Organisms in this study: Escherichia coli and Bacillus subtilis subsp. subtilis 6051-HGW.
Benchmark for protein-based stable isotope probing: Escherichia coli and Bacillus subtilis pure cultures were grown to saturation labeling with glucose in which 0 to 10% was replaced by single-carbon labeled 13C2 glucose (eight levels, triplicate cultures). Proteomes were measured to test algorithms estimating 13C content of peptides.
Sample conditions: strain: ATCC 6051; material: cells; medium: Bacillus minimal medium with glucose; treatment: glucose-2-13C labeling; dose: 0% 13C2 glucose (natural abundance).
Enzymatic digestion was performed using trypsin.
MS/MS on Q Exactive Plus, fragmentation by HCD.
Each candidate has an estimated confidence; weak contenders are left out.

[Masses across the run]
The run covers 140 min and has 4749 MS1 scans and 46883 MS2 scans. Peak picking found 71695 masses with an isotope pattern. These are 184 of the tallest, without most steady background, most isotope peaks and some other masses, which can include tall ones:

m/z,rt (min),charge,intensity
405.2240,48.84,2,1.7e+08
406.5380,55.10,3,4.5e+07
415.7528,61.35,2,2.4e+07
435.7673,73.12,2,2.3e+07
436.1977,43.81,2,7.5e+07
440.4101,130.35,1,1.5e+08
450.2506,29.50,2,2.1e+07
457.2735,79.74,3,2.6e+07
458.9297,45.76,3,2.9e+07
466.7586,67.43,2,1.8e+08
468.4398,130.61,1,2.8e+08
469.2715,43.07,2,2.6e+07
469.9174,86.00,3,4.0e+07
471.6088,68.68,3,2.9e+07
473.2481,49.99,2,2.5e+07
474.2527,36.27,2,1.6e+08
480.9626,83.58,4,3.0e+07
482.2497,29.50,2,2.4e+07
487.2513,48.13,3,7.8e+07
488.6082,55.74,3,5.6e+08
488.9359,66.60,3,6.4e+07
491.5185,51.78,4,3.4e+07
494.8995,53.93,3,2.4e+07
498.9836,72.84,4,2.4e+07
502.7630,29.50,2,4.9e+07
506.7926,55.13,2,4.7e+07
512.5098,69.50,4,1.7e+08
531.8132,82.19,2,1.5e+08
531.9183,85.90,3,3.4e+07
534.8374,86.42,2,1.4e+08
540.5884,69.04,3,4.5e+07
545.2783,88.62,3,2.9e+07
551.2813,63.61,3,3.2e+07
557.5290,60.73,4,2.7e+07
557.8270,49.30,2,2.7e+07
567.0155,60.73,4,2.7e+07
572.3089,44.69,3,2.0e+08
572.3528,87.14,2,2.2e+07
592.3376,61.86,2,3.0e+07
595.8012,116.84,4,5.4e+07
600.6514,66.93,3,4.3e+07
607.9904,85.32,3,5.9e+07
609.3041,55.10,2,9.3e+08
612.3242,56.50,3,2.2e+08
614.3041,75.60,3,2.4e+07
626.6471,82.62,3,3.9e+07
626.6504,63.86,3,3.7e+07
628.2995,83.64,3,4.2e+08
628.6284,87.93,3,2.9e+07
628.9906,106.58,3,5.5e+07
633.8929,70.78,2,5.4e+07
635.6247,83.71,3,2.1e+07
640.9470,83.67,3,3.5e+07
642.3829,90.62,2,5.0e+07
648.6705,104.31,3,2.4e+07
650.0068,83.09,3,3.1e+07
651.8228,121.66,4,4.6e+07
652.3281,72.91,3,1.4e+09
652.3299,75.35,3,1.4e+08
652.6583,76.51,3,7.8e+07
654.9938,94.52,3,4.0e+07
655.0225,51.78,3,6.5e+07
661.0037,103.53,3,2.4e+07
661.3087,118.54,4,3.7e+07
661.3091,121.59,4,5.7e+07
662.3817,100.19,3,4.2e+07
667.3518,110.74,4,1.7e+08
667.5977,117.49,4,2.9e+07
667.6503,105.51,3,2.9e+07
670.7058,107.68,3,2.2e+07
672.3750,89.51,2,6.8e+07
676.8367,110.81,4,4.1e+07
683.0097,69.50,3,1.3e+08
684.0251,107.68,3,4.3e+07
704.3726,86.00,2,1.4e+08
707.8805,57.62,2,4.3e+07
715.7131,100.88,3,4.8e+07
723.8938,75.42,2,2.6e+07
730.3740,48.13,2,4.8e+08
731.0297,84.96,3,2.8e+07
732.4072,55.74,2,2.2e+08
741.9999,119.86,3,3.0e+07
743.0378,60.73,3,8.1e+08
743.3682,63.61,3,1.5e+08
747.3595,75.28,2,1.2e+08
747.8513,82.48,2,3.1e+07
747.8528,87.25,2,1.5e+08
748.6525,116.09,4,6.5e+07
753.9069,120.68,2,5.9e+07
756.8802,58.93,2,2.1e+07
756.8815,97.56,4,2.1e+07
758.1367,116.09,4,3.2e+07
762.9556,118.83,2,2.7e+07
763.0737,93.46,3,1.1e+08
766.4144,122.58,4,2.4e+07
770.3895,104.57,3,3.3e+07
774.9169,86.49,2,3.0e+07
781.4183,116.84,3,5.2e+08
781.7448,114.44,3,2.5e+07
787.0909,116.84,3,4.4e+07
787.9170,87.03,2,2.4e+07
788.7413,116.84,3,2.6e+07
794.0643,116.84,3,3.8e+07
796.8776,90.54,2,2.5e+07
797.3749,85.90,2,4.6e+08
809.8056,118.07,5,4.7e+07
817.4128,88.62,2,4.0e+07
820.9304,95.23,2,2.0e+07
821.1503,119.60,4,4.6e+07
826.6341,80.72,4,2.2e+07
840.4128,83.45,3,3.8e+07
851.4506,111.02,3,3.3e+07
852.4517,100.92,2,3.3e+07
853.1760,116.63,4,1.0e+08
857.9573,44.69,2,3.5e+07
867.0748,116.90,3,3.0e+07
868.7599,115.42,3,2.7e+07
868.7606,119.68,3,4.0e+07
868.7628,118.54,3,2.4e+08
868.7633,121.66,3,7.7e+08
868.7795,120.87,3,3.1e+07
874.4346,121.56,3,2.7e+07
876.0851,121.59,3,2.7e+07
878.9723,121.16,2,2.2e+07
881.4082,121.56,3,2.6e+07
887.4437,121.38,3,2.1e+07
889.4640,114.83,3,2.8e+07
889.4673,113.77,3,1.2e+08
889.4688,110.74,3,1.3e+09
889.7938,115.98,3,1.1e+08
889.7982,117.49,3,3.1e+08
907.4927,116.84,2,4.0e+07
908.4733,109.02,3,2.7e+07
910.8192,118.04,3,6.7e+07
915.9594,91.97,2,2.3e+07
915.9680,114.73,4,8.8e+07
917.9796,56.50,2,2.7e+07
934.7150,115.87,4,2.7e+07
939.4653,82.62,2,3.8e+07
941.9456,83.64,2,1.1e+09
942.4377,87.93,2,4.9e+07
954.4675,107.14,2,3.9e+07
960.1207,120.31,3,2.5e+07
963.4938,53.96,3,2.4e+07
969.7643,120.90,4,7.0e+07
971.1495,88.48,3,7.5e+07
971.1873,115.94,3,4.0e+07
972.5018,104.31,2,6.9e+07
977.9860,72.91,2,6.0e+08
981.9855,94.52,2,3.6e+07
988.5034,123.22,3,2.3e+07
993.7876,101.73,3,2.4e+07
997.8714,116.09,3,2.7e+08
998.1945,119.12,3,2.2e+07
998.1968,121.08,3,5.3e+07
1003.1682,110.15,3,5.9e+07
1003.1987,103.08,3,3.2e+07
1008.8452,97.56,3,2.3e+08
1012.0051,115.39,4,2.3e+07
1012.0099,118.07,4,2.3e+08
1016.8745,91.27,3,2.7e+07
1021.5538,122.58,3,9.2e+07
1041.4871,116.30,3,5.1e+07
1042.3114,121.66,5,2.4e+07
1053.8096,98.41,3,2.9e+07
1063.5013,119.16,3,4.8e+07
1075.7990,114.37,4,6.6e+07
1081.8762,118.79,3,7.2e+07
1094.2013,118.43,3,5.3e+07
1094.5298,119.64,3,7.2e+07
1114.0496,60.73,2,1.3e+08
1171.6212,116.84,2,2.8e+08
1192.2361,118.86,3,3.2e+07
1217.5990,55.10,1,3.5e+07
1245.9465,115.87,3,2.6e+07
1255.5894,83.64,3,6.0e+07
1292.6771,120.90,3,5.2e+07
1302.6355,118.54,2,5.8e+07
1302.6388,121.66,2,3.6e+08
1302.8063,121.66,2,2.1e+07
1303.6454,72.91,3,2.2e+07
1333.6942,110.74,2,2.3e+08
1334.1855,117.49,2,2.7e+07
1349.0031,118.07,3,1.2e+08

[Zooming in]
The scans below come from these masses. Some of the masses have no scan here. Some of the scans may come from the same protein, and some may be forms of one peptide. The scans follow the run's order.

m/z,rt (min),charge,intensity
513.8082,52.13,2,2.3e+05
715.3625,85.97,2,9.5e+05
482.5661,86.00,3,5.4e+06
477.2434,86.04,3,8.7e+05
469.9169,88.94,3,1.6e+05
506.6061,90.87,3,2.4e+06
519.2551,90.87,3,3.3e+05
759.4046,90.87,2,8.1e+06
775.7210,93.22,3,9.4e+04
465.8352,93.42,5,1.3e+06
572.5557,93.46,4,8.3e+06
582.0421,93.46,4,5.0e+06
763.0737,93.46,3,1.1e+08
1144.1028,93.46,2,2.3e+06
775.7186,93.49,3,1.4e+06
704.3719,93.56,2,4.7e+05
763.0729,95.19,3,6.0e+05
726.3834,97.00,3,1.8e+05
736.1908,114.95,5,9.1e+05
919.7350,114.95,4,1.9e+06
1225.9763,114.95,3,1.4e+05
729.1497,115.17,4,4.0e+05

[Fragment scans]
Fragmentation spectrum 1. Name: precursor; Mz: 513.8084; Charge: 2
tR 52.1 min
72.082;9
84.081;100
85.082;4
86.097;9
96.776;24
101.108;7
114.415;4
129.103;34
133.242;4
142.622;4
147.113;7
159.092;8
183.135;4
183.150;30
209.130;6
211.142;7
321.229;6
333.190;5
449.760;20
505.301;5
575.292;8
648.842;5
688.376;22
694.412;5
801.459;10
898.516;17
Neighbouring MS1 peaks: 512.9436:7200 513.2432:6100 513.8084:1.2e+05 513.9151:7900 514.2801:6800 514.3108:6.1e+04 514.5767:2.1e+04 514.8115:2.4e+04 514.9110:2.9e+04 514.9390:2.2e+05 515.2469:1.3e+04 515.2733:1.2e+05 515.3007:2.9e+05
Candidates:
  KPIIAGNWK | 0.99
What each peak is:
147.113: y1
333.190: y2
575.292: y5
688.376: y6
801.459: y7
898.516: y8
449.760: y8++
694.412: b7
129.103: y1-H2O
209.130: b2-NH3
321.229: b3-H2O
101.108: a1
505.301: precursor-NH3++
84.081: immonium K-NH3
86.097: immonium L/I
159.092: immonium W

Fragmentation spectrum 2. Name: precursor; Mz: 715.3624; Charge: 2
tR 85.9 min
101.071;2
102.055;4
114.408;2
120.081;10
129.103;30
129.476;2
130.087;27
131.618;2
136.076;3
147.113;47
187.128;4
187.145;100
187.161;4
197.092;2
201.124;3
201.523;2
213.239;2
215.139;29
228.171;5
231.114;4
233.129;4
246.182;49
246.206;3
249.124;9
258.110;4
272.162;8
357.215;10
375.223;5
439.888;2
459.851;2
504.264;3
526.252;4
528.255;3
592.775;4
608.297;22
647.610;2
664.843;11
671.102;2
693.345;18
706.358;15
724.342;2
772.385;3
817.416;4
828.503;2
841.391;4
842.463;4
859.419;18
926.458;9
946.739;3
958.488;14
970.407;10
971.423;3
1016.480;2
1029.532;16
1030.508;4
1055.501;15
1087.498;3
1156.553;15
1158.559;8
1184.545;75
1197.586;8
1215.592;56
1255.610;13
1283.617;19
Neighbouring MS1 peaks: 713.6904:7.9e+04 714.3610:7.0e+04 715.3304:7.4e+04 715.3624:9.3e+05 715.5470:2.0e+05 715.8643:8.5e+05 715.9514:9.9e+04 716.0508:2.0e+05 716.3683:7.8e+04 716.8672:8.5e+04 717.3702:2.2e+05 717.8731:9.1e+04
Candidates:
  TLGEAVSFVEEVK with a sodium ion in place of a proton (+21.982 Da); the site is not settled | 0.90
What each peak is:
147.113: y1
246.182: y2
375.223: y3
526.252: y4
772.385: y6
859.419: y7
958.488: y8
1029.532: y9
1158.559: y10
1215.592: y11
608.297: y11++
664.843: y12++
215.139: b2
272.162: b3
1055.501: b10
1184.545: b11
1283.617: b12
129.103: y1-H2O
130.087: y1-NH3
228.171: y2-H2O
357.215: y3-H2O
1197.586: y11-H2O
187.145: a2
1156.553: a11
706.358: precursor-H2O++
258.110: int GEA
102.055: immonium E
120.081: immonium F

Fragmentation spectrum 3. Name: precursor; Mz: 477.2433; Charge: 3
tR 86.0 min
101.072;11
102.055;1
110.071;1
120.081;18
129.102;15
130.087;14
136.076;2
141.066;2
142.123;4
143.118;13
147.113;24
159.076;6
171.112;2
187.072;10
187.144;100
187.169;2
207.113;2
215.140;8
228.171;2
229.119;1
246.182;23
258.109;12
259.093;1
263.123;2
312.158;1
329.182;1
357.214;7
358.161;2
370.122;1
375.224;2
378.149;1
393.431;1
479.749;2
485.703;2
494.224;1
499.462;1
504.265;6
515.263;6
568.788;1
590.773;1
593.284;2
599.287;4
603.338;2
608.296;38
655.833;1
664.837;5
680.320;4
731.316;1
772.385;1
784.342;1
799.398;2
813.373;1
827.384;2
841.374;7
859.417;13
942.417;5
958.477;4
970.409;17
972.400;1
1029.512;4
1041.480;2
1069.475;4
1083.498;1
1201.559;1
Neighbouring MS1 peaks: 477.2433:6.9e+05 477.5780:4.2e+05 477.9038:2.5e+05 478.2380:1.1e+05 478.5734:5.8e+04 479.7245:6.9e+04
The same neutral mass and time as scan 2, whose y2, y3, y6, y7, y8, y9, y11++ and y12++ are here too. So this is probably the same peptide, though this scan can't settle it alone.
Candidates: unknown

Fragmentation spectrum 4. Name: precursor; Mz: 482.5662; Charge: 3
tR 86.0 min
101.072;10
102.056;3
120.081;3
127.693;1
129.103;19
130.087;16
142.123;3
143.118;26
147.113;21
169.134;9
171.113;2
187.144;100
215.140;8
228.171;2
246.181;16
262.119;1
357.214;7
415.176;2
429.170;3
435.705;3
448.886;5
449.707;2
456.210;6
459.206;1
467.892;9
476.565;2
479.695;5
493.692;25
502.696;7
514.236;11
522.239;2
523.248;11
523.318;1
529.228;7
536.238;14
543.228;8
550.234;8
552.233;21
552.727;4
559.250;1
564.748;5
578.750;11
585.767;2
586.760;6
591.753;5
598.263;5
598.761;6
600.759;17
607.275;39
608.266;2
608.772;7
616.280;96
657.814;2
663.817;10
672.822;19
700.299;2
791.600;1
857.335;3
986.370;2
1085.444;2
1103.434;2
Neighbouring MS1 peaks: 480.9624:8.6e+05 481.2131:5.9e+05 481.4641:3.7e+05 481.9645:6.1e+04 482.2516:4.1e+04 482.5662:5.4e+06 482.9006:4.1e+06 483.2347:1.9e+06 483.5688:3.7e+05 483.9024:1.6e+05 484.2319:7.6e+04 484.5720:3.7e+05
Candidates:
  TLGEAVSFVEEVK, carrying a calcium ion in place of two protons (+37.947 Da) at an undetermined site | 0.40
What each peak is:
147.113: y1
246.181: y2
523.248: y9++
616.280: y11++
672.822: y12++
448.886: y12+++
215.140: b2
129.103: y1-H2O
130.087: y1-NH3
228.171: y2-H2O
357.214: y3-H2O
607.275: y11-H2O++
663.817: y12-H2O++
187.144: a2
476.565: precursor-H2O+++
143.118: int LG-CO
171.113: int LG
102.056: immonium E
120.081: immonium F

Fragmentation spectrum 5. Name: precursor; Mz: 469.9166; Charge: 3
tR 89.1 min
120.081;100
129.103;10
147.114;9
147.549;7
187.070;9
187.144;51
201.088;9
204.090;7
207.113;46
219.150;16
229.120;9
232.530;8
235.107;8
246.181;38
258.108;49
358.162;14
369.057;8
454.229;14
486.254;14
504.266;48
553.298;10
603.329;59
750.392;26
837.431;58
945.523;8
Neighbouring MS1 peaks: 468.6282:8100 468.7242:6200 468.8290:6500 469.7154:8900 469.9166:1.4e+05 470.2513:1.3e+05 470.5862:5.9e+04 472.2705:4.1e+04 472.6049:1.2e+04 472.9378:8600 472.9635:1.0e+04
Compared with scan 2, the neutral mass is about 21.98 Da lighter. Shared peaks include scan 2's y1 and y2. Shifted by that mass: that scan's y4 to 504.266, y6 to 750.392, y7 to 837.431.
Candidates:
  TLGEAVSFVEEVK | 0.99
What each peak is:
147.114: y1
246.181: y2
504.266: y4
603.329: y5
750.392: y6
837.431: y7
129.103: y1-H2O
486.254: y4-H2O
454.229: b5-H2O
553.298: b6-H2O
187.144: a2
187.070: int GE
201.088: int EA
207.113: int SF-CO
235.107: int SF
258.108: int GEA
358.162: int VEE
120.081: immonium F

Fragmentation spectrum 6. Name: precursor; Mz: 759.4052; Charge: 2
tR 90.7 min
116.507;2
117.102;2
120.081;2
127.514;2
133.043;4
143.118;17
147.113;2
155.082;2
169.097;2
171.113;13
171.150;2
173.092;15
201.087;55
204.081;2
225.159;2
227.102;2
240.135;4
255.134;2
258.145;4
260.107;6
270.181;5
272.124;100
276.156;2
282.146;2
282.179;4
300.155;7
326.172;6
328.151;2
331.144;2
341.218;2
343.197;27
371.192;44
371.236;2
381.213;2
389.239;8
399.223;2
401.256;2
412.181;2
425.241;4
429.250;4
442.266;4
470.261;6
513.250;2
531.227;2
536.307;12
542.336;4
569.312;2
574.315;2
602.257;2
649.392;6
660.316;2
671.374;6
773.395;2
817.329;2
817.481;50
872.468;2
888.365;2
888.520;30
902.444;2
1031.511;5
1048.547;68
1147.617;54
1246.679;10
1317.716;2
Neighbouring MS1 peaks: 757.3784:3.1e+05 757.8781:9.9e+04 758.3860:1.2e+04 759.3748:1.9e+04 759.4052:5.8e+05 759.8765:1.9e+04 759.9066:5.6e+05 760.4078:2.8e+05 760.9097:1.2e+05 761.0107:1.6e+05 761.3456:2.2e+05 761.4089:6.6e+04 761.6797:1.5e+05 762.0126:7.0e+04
Candidates:
  AEAVVC(+57.02)APALFLEK | 0.99
What each peak is:
147.113: y1
276.156: y2
389.239: y3
536.307: y4
649.392: y5
817.481: y7
888.520: y8
1048.547: y9
1147.617: y10
574.315: y10++
1246.679: y11
1317.716: y12
201.087: b2
272.124: b3
371.192: b4
470.261: b5
258.145: y2-H2O
173.092: a2
343.197: a4
442.266: a5
143.118: int AV-CO
169.097: int AP
171.113: int AV
240.135: int APA
260.107: int VC(+57.02)
270.181: int AVV
282.146: int EAV-H2O
282.179: int PAL
300.155: int EAV
331.144: int VC(+57.02)A
399.223: int EAVV
429.250: int PALF
542.336: int PALFL
671.374: int PALFLE
120.081: immonium F
133.043: immonium C(cam)

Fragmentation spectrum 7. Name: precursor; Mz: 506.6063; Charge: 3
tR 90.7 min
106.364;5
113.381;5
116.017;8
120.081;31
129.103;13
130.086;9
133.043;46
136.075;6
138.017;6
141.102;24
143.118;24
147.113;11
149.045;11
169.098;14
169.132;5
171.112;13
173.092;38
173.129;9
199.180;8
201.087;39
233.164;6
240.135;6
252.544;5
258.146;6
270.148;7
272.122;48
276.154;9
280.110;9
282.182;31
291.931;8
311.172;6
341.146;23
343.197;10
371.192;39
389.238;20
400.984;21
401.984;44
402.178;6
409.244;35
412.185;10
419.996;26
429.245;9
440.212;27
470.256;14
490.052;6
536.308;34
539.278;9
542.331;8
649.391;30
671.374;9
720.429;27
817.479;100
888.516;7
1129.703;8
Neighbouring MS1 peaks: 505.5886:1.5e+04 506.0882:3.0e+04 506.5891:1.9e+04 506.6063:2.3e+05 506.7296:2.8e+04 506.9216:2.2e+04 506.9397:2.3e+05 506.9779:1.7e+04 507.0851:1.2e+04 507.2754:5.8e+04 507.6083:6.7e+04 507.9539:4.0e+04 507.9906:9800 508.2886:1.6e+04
The same neutral mass as scan 6, in a different charge state and at about the same time. Recurring here: scan 6's b5, y1, y2, y3, y4, y5, y7 and y8.
Candidates:
  AEAVVC(+57.02)APALFLEK | 0.99
What each peak is:
147.113: y1
276.154: y2
389.238: y3
536.308: y4
649.391: y5
720.429: y6
817.479: y7
409.244: y7++
888.516: y8
201.087: b2
272.122: b3
371.192: b4
470.256: b5
129.103: y1-H2O
130.086: y1-NH3
258.146: y2-H2O
173.092: a2
343.197: a4
141.102: int AP-CO
143.118: int AV-CO
169.098: int AP
171.112: int AV
240.135: int APA
282.182: int PAL
542.331: int PALFL
671.374: int PALFLE
120.081: immonium F
133.043: immonium C(cam)

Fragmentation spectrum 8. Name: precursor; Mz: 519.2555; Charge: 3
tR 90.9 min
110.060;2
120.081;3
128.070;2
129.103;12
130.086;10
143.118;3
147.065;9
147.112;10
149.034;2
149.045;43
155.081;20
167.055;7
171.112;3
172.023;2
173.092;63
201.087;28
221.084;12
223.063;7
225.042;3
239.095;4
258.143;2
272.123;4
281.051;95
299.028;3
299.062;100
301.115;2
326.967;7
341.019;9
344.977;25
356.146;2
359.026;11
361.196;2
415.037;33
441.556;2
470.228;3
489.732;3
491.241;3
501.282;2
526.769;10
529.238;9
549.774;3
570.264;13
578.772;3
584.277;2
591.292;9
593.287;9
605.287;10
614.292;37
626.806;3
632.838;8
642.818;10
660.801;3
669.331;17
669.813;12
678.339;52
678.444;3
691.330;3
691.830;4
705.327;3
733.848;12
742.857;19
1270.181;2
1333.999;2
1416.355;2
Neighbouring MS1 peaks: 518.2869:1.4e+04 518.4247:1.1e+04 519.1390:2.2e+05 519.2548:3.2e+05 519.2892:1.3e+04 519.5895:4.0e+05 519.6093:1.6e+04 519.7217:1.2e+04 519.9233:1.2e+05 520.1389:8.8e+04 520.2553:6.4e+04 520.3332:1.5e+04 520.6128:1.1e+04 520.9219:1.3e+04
Candidates: unidentified

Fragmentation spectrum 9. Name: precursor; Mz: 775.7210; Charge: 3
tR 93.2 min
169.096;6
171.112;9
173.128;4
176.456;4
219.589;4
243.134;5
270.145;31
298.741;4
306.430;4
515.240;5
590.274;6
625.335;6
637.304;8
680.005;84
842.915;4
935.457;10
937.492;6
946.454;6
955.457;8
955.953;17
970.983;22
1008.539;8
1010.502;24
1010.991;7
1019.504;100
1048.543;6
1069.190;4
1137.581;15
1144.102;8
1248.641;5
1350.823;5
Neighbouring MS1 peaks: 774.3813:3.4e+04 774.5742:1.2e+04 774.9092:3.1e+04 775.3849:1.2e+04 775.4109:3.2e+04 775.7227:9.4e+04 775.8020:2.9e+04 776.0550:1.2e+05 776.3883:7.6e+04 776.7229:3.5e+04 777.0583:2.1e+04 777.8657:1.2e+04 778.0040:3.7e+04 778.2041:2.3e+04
Candidates:
  SSIPAADKAEAVVC(+57.02)APALFLEK + a calcium ion in place of two protons (+37.947 Da) (site open) | 0.40
What each peak is:
1048.543: y9
935.457: y17++
970.983: y18++
1019.504: y19++
680.005: y19+++
1010.502: y19-H2O++
1010.991: y19-NH3++
270.145: b3-H2O
169.096: int PA
171.112: int AV
243.134: int LE

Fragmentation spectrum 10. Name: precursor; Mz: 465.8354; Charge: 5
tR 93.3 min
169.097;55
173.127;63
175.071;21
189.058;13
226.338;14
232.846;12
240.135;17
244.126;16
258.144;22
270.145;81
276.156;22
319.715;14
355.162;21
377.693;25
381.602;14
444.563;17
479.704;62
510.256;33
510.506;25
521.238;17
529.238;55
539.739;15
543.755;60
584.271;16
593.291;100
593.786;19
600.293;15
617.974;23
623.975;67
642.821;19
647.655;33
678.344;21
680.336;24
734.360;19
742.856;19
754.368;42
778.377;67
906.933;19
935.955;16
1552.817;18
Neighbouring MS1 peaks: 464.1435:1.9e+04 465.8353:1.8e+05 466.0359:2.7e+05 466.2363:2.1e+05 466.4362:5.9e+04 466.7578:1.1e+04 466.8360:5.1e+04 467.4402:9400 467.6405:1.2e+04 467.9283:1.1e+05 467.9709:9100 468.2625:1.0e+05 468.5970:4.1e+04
Candidates:
  SSIPAADKAEAVVC(+57.02)APALFLEK with a calcium ion in place of two protons (+37.947 Da) (unlocalised) | 0.40
What each peak is:
543.755: y9++
593.291: y10++
642.821: y11++
678.344: y12++
742.856: y13++
778.377: y14++
600.293: y16+++
623.975: y17+++
647.655: y18+++
175.071: b2
584.271: y10-H2O++
734.360: y13-NH3++
270.145: b3-H2O
169.097: int PA
240.135: int PAA
355.162: int PAAD

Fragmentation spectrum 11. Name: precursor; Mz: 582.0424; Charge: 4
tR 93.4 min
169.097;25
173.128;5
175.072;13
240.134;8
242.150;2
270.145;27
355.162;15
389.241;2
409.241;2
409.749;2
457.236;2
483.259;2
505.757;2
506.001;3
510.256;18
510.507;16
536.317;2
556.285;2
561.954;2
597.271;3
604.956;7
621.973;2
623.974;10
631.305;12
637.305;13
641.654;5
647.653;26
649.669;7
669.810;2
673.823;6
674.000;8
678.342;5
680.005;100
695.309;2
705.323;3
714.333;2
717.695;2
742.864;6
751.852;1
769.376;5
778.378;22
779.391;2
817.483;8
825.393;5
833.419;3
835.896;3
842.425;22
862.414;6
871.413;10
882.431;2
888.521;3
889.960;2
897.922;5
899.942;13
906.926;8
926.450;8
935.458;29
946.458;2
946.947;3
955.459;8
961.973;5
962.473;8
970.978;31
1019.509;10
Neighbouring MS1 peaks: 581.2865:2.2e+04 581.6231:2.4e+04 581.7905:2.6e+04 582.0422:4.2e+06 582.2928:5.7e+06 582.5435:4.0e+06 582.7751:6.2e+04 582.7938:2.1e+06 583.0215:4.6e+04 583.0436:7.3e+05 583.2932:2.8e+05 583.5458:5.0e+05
Compared with scan 7, the neutral mass is about 807.34 Da heavier. Shared peaks include scan 7's y3, y7, y7++ and y8.
Candidates:
  SSIPAADKAEAVVC(+57.02)APALFLEK with a calcium ion in place of two protons (+37.947 Da) (unlocalised) | 0.90
What each peak is:
389.241: y3
817.483: y7
409.241: y7++
888.521: y8
742.864: y13++
778.378: y14++
842.425: y15++
561.954: y15+++
899.942: y16++
935.458: y17++
623.974: y17+++
970.978: y18++
647.653: y18+++
1019.509: y19++
680.005: y19+++
510.256: y19++++
717.695: y20+++
175.072: b2
769.376: y14-H2O++
833.419: y15-H2O++
926.450: y17-H2O++
961.973: y18-H2O++
962.473: y18-NH3++
270.145: b3-H2O
169.097: int PA
240.134: int PAA
355.162: int PAAD
483.259: int PAADK
510.507: y19++++ isotope

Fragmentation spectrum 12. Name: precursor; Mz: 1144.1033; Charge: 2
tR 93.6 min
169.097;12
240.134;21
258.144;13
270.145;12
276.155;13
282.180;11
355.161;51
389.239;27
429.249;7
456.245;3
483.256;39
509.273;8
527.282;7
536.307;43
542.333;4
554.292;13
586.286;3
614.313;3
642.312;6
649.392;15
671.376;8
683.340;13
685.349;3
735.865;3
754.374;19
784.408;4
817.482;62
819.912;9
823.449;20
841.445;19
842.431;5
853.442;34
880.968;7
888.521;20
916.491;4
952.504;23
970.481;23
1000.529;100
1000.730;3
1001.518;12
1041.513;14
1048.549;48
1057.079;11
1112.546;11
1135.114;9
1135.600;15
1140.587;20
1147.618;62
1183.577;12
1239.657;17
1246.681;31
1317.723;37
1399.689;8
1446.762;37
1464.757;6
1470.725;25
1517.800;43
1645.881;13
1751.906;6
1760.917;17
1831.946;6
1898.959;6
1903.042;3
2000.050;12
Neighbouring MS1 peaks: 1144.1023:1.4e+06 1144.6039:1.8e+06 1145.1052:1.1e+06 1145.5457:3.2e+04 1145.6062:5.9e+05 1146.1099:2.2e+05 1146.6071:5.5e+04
Compared with scan 11, the neutral mass is about 37.95 Da lighter. The peaks in common include scan 11's y3, y7 and y8. Moved by the same mass, divided by the ion's charge: that scan's y15++ to 823.449, y16++ to 880.968, y17++ to 916.491, y19++ to 1000.529.
Candidates:
  SSIPAADKAEAVVC(+57.02)APALFLEK | 0.99
What each peak is:
276.155: y2
389.239: y3
536.307: y4
649.392: y5
817.482: y7
888.521: y8
1048.549: y9
1147.618: y10
1246.681: y11
1317.723: y12
1446.762: y13
1517.800: y14
1645.881: y15
823.449: y15++
1760.917: y16
880.968: y16++
1831.946: y17
916.491: y17++
2000.050: y19
1000.529: y19++
1057.079: y20++
456.245: b5
527.282: b6
642.312: b7
841.445: b9
970.481: b10
1041.513: b11
1140.587: b12
1239.657: b13
1399.689: b14
1470.725: b15
735.865: b15++
819.912: b17++
1751.906: b18
1898.959: b19
258.144: y2-H2O
270.145: b3-H2O
509.273: b6-H2O
614.313: a7
1135.600: precursor-NH3++
169.097: int PA
240.134: int PAA
282.180: int IPA
355.161: int PAAD
429.249: int PALF
483.256: int PAADK
542.333: int PALFL
554.292: int PAADKA
671.376: int PALFLE

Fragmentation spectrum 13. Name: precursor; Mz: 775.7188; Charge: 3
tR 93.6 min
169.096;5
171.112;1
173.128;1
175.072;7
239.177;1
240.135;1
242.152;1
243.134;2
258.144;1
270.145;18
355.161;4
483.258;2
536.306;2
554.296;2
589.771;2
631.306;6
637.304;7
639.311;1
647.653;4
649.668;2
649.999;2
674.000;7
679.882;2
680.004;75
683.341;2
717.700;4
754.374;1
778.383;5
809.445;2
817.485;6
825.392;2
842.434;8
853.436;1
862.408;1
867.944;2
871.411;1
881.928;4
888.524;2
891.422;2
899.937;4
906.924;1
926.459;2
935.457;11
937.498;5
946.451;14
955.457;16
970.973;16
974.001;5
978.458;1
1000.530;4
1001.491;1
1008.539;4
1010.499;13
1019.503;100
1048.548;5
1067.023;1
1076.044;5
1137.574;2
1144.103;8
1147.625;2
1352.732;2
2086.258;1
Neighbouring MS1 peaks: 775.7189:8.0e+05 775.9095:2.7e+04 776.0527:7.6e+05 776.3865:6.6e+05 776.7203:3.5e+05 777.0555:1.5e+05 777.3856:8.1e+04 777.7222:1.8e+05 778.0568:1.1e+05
The same neutral mass as scan 11, in a different charge state and at about the same time. The peaks in common include that scan's y14++, y15++, y16++, y17++, y18++, y19++, y19+++ and y20+++.
Candidates:
  SSIPAADKAEAVVC(+57.02)APALFLEK with a calcium ion in place of two protons (+37.947 Da) (unlocalised) | 0.90
What each peak is:
536.306: y4
817.485: y7
888.524: y8
1048.548: y9
1147.625: y10
778.383: y14++
842.434: y15++
899.937: y16++
935.457: y17++
970.973: y18++
1019.503: y19++
680.004: y19+++
1076.044: y20++
717.700: y20+++
175.072: b2
589.771: b12++
639.311: b13++
258.144: y2-H2O
891.422: y16-NH3++
926.459: y17-H2O++
1010.499: y19-H2O++
1067.023: y20-H2O++
270.145: b3-H2O
169.096: int PA
171.112: int AV
240.135: int PAA
243.134: int LE
355.161: int PAAD
483.258: int PAADK
554.296: int PAADKA

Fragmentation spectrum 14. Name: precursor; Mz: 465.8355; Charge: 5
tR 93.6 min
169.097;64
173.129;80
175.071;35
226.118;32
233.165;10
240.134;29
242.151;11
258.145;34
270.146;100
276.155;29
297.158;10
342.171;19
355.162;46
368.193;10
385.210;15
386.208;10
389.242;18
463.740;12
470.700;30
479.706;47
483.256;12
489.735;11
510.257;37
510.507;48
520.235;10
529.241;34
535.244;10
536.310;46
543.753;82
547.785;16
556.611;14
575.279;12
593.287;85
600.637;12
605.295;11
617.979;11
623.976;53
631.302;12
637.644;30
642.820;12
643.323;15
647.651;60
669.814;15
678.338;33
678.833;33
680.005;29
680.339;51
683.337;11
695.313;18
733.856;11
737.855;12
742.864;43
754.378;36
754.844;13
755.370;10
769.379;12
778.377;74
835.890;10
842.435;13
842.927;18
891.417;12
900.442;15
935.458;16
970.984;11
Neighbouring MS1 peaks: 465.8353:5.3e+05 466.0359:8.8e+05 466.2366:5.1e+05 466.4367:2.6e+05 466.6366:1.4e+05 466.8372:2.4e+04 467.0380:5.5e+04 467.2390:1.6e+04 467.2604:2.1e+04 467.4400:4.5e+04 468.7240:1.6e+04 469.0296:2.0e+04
Candidates: unassigned

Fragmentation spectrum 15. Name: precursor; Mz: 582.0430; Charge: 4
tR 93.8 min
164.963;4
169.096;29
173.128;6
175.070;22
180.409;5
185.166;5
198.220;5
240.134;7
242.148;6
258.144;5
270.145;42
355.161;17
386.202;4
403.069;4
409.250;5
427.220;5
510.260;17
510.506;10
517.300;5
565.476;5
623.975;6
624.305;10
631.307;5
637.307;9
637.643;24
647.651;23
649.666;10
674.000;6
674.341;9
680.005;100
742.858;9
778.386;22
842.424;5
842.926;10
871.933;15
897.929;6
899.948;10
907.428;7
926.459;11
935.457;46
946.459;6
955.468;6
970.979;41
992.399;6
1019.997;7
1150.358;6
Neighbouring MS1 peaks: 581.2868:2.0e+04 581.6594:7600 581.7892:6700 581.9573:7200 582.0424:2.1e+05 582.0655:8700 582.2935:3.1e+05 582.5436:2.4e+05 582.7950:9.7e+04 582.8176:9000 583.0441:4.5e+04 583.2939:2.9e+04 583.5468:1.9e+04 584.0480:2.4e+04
Candidates:
  SSIPAADKAEAVVC(+57.02)APALFLEK + a calcium ion in place of two protons (+37.947 Da) (site open) | 0.40
What each peak is:
926.459: y8
742.858: y13++
778.386: y14++
842.424: y15++
899.948: y16++
935.457: y17++
623.975: y17+++
970.979: y18++
647.651: y18+++
680.005: y19+++
175.070: b2
270.145: b3-H2O
624.305: b7-H2O
169.096: int PA
240.134: int PAA
355.161: int PAAD
386.202: int AADK
842.926: y15++ isotope

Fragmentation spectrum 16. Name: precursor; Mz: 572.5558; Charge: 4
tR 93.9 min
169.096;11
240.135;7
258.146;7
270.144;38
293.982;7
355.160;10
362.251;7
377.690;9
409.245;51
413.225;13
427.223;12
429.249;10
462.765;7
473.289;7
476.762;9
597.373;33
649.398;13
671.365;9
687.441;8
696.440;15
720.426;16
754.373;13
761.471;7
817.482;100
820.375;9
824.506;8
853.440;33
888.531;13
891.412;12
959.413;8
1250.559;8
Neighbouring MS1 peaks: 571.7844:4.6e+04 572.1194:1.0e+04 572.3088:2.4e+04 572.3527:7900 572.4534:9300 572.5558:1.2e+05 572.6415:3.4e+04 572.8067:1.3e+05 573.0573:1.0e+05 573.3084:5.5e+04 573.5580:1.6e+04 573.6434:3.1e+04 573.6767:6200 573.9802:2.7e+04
Same neutral mass as scan 12, at another charge and at about the same time. Shared peaks include scan 12's y5, y7 and y8.
Candidates:
  SSIPAADKAEAVVC(+57.02)APALFLEK | 0.60
What each peak is:
649.398: y5
720.426: y6
817.482: y7
409.245: y7++
888.531: y8
258.146: y2-H2O
270.144: b3-H2O
169.096: int PA
240.135: int PAA
355.160: int PAAD
429.249: int PALF

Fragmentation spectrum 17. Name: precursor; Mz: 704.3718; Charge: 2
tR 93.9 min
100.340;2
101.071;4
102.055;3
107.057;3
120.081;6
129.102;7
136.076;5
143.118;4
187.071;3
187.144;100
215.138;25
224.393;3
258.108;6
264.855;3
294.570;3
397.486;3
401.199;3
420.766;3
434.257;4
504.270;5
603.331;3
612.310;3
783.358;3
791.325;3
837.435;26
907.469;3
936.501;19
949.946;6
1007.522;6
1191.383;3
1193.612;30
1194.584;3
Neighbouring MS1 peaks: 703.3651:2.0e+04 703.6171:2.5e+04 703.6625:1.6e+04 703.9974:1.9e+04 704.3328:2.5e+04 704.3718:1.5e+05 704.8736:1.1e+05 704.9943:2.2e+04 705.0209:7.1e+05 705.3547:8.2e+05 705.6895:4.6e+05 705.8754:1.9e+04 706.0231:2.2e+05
Same neutral mass as scan 5, at another charge, but 5 min later. Recurring here: that scan's y4, y5 and y7.
Candidates:
  TLGEAVSFVEEVK | 0.99
What each peak is:
504.270: y4
603.331: y5
837.435: y7
936.501: y8
1007.522: y9
1193.612: y11
215.138: b2
401.199: b4
129.102: y1-H2O
187.144: a2
187.071: int GE
258.108: int GEA
102.055: immonium E
120.081: immonium F

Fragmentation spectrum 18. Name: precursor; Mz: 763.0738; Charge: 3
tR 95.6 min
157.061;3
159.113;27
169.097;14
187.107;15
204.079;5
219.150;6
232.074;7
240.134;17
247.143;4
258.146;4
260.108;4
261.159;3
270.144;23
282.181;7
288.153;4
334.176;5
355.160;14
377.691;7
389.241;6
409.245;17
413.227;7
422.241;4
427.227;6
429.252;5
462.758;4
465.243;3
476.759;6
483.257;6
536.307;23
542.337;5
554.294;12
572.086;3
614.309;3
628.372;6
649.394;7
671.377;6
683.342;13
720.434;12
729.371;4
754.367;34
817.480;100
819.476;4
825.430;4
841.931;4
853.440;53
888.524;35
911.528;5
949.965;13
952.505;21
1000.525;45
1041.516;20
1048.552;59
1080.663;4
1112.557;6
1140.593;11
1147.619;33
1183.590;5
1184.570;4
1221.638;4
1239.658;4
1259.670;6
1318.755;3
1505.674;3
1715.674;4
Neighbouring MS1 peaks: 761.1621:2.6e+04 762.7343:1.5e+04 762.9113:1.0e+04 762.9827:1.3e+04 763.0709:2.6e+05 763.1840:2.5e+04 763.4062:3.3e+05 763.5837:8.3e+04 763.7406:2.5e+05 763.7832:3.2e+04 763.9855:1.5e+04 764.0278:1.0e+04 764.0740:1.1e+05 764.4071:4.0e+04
Same neutral mass as scan 12, at another charge, but 2 min later. Shared peaks include that scan's y3, y4, y5, y7, y8, y9, y10 and y19++.
Candidates:
  SSIPAADKAEAVVC(+57.02)APALFLEK | 0.90
What each peak is:
389.241: y3
536.307: y4
649.394: y5
720.434: y6
817.480: y7
409.245: y7++
888.524: y8
1048.552: y9
1147.619: y10
1000.525: y19++
288.153: b3
1041.516: b11
1140.593: b12
1239.658: b13
258.146: y2-H2O
157.061: b2-H2O
270.144: b3-H2O
1221.638: b13-H2O
169.097: int PA
204.079: int C(+57.02)A-CO
232.074: int C(+57.02)A
240.134: int PAA
260.108: int VC(+57.02)
261.159: int LF
282.181: int IPA
355.160: int PAAD
429.252: int PALF
483.257: int PAADK
542.337: int PALFL
554.294: int PAADKA
671.377: int PALFLE

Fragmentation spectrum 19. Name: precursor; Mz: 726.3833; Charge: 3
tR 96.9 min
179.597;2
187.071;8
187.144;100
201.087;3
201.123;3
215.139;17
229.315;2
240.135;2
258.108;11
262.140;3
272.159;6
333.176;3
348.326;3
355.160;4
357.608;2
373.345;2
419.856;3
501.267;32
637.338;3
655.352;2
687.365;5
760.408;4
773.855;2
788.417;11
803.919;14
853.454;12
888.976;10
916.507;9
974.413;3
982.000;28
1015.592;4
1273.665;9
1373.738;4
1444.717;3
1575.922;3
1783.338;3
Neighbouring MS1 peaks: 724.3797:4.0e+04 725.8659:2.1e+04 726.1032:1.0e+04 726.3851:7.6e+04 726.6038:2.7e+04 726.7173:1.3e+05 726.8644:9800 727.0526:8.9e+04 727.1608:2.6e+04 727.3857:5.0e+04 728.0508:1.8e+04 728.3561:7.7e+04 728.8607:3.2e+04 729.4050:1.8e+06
Relative to scan 5, this peptide measures about 769.40 Da heavier. Moved by the same mass: that scan's y1 to 916.507 (y9 here), y2 to 1015.592 (y10 here), y4 to 1273.665 (y12 here).
Candidates:
  TLGEAVSFVEEVKSSIPAADK | 0.99
What each peak is:
262.140: y2
333.176: y3
501.267: y5
788.417: y8
916.507: y9
1015.592: y10
1273.665: y12
637.338: y12++
760.408: y14++
803.919: y15++
853.454: y16++
888.976: y17++
982.000: y19++
215.139: b2
272.159: b3
187.144: a2
187.071: int GE
201.087: int EA
201.123: int SI
240.135: int PAA
258.108: int GEA
355.160: int PAAD

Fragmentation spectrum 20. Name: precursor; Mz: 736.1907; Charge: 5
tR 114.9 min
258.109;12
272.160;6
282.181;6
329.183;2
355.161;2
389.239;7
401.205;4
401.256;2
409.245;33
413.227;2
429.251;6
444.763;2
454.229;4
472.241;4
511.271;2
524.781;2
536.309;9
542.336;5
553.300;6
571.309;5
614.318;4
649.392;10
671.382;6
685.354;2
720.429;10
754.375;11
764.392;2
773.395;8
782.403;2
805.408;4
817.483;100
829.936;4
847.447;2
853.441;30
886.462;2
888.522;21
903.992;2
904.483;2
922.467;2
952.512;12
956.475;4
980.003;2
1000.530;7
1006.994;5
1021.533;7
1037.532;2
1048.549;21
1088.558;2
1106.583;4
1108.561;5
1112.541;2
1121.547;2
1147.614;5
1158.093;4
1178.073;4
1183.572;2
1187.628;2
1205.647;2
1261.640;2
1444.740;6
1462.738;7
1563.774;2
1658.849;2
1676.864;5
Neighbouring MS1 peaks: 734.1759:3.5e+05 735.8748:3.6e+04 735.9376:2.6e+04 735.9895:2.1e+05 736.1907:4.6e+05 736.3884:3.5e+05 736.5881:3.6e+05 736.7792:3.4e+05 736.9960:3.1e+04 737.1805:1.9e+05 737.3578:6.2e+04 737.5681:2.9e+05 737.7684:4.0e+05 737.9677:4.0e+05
Candidates:
  TLGEAVSFVEEVKSSIPAADKAEAVVC(+57.02)APALFLEK as its M+1 isotope | 0.99
What each peak is:
389.239: y3
536.309: y4
649.392: y5
720.429: y6
817.483: y7
409.245: y7++
888.522: y8
444.763: y8++
1048.549: y9
524.781: y9++
1147.614: y10
1000.530: y19++
272.160: b3
401.205: b4
472.241: b5
571.309: b6
805.408: b8
904.483: b9
1261.640: b12
1563.774: b15
782.403: b15++
1676.864: b16
454.229: b5-H2O
553.300: b6-H2O
886.462: b9-H2O
773.395: b15-H2O++
1658.849: b16-H2O
829.936: b16-H2O++
1106.583: b22-H2O++
258.109: int GEA
282.181: int IPA
329.183: int KAE
355.161: int PAAD
429.251: int PALF
542.336: int PALFL
671.382: int PALFLE

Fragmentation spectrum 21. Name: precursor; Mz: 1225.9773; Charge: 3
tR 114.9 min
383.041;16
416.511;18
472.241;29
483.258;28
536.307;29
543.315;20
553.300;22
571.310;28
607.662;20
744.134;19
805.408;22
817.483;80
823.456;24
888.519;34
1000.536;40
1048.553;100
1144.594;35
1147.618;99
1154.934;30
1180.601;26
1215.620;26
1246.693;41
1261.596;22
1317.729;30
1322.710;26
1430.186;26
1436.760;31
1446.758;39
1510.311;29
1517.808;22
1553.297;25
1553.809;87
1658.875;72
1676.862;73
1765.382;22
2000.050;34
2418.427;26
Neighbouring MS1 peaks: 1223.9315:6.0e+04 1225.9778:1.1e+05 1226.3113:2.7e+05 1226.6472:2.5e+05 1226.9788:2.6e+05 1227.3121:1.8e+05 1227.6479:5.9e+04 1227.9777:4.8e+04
Relative to scan 18, this peptide measures about 1388.71 Da heavier. The peaks in common include scan 18's y4, y7, y8, y9, y10 and y19++. Shifted by that mass: that scan's b3 to 1676.862 (b16 here).
Candidates:
  TLGEAVSFVEEVKSSIPAADKAEAVVC(+57.02)APALFLEK | 0.90
What each peak is:
536.307: y4
817.483: y7
888.519: y8
1048.553: y9
1147.618: y10
1246.693: y11
1317.729: y12
1446.758: y13
1517.808: y14
823.456: y15++
2000.050: y19
1000.536: y19++
1553.297: y29++
472.241: b5
571.310: b6
805.408: b8
1676.862: b16
1215.620: b24++
1765.382: b34++
553.300: b6-H2O
1658.875: b16-H2O
543.315: a6
483.258: int PAADK
1553.809: y29++ isotope

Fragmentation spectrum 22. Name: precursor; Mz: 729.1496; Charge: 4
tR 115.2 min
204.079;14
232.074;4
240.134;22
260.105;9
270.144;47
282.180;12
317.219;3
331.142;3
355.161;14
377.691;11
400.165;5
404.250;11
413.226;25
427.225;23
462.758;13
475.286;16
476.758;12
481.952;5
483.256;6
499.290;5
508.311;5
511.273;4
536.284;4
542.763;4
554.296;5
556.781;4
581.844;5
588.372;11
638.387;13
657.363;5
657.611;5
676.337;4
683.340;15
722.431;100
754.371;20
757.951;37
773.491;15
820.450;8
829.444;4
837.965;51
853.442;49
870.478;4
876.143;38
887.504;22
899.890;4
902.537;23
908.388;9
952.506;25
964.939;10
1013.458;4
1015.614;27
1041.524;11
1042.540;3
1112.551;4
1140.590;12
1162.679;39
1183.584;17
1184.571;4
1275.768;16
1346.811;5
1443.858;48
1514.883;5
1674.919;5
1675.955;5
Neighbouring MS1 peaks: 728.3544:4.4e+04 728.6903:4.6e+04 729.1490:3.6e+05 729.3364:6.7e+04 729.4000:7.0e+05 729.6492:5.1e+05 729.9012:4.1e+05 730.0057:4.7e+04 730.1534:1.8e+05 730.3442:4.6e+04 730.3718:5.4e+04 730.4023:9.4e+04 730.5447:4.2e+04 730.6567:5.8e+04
Relative to scan 18, this peptide measures about 626.37 Da heavier. Recurring here: scan 18's b11 and b12. Moved by the same mass: that scan's y3 to 1015.614 (y9 here), y4 to 1162.679 (y10 here), y5 to 1275.768 (y11 here), y6 to 1346.811 (y12 here), y7 to 1443.858 (y13 here).
Candidates:
  SSIPAADKAEAVVC(+57.02)APALFLEK(+57.02)LASAVK | 0.90
What each peak is:
317.219: y3
404.250: y4
475.286: y5
588.372: y6
773.491: y7
902.537: y8
1015.614: y9
508.311: y9++
1162.679: y10
581.844: y10++
1275.768: y11
638.387: y11++
1346.811: y12
1443.858: y13
722.431: y13++
481.952: y13+++
1514.883: y14
757.951: y14++
1674.919: y15
837.965: y15++
887.504: y16++
876.143: y25+++
657.363: y25++++
1041.524: b11
1140.590: b12
829.444: y15-NH3++
270.144: b3-H2O
204.079: int C(+57.02)A-CO
232.074: int C(+57.02)A
240.134: int PAA
260.105: int VC(+57.02)
282.180: int IPA
331.142: int VC(+57.02)A
355.161: int PAAD
400.165: int C(+57.02)APA
483.256: int PAADK
499.290: int EK(+57.02)LA
554.296: int PAADKA
657.611: y25++++ isotope

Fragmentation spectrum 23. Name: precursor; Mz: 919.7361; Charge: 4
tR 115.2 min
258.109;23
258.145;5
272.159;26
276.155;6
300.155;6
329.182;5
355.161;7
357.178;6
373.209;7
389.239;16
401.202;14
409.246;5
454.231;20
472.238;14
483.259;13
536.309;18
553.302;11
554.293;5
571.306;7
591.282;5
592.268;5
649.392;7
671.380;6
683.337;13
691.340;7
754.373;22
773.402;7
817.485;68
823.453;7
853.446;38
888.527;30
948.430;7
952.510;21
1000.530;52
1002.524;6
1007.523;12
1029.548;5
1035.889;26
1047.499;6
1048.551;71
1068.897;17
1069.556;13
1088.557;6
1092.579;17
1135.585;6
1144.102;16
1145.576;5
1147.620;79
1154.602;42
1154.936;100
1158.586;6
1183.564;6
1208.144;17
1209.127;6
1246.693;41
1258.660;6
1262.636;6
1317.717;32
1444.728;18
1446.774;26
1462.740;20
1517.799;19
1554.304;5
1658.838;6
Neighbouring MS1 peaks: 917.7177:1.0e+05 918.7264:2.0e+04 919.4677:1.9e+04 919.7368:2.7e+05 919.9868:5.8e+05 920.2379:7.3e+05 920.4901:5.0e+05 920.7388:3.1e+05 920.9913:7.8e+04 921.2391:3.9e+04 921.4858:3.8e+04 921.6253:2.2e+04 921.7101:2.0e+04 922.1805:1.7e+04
The same neutral mass as scan 21, in a different charge state and at about the same time. Recurring here: scan 21's y9, y10, y11, y12, y13, y14, y15++ and y19++.
Candidates:
  TLGEAVSFVEEVKSSIPAADKAEAVVC(+57.02)APALFLEK | 0.99
What each peak is:
276.155: y2
389.239: y3
536.309: y4
649.392: y5
817.485: y7
409.246: y7++
888.527: y8
1048.551: y9
1147.620: y10
1246.693: y11
1317.717: y12
1446.774: y13
1517.799: y14
823.453: y15++
1000.530: y19++
1144.102: y22++
1208.144: y23++
1035.889: y29+++
1068.897: y30+++
1092.579: y31+++
1135.585: y32+++
1154.602: y33+++
272.159: b3
401.202: b4
472.238: b5
571.306: b6
258.145: y2-H2O
454.231: b5-H2O
553.302: b6-H2O
773.402: b15-H2O++
1658.838: b16-H2O
373.209: a4
258.109: int GEA
300.155: int LGE
329.182: int KAE
355.161: int PAAD
357.178: int GEAV
483.259: int PAADK
554.293: int PAADKA
671.380: int PALFLE
1154.936: y33+++ isotope

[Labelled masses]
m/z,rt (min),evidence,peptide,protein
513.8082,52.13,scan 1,KPIIAGNWK,tpiA
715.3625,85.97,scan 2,"TLGEAVSFVEEVK, carrying a sodium ion in place of a proton (+21.982 Da) at an undetermined site",tpiA
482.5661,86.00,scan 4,TLGEAVSFVEEVK with a calcium ion in place of two protons (+37.947 Da); the site is not settled (only a guess),"tpiA, if the peptide is right"
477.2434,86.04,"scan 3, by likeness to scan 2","TLGEAVSFVEEVK plus a sodium ion in place of a proton (+21.982 Da), site not determined",tpiA
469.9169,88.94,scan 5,TLGEAVSFVEEVK,tpiA
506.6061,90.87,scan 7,AEAVVC(+57.02)APALFLEK,tpiA
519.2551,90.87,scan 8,unknown,-
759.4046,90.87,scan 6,AEAVVC(+57.02)APALFLEK,tpiA
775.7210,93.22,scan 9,SSIPAADKAEAVVC(+57.02)APALFLEK with a calcium ion in place of two protons (+37.947 Da) (unlocalised) (only a guess),"tpiA, if the peptide is right"
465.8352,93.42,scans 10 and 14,"SSIPAADKAEAVVC(+57.02)APALFLEK plus a calcium ion in place of two protons (+37.947 Da), site not determined (only a guess)","tpiA, if the peptide is right"
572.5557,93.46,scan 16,SSIPAADKAEAVVC(+57.02)APALFLEK (uncertain),"tpiA, if the peptide is right"
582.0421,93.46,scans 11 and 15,SSIPAADKAEAVVC(+57.02)APALFLEK with a calcium ion in place of two protons (+37.947 Da); the site is not settled,tpiA
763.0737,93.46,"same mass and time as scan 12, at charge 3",SSIPAADKAEAVVC(+57.02)APALFLEK,tpiA
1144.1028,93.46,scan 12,SSIPAADKAEAVVC(+57.02)APALFLEK,tpiA
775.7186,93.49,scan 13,"SSIPAADKAEAVVC(+57.02)APALFLEK, carrying a calcium ion in place of two protons (+37.947 Da) at an undetermined site",tpiA
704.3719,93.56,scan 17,TLGEAVSFVEEVK,tpiA
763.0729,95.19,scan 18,SSIPAADKAEAVVC(+57.02)APALFLEK,tpiA
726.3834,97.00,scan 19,TLGEAVSFVEEVKSSIPAADK,tpiA
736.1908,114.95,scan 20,TLGEAVSFVEEVKSSIPAADKAEAVVC(+57.02)APALFLEK as its M+1 isotope,tpiA
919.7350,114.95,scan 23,TLGEAVSFVEEVKSSIPAADKAEAVVC(+57.02)APALFLEK,tpiA
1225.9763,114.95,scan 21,TLGEAVSFVEEVKSSIPAADKAEAVVC(+57.02)APALFLEK,tpiA
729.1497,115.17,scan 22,SSIPAADKAEAVVC(+57.02)APALFLEK(+57.02)LASAVK,tpiA

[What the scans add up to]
- Scans 1, 2, 5, 6, 7, 11, 12, 13, 17, 18, 19, 20, 21, 22 and 23: 7 peptides of Triosephosphate isomerase (tpiA, P27876). These scans cover residues 3-11 and 15-55 of its 253 residues. Scans 4, 9, 10, 15 and 16 may belong here too.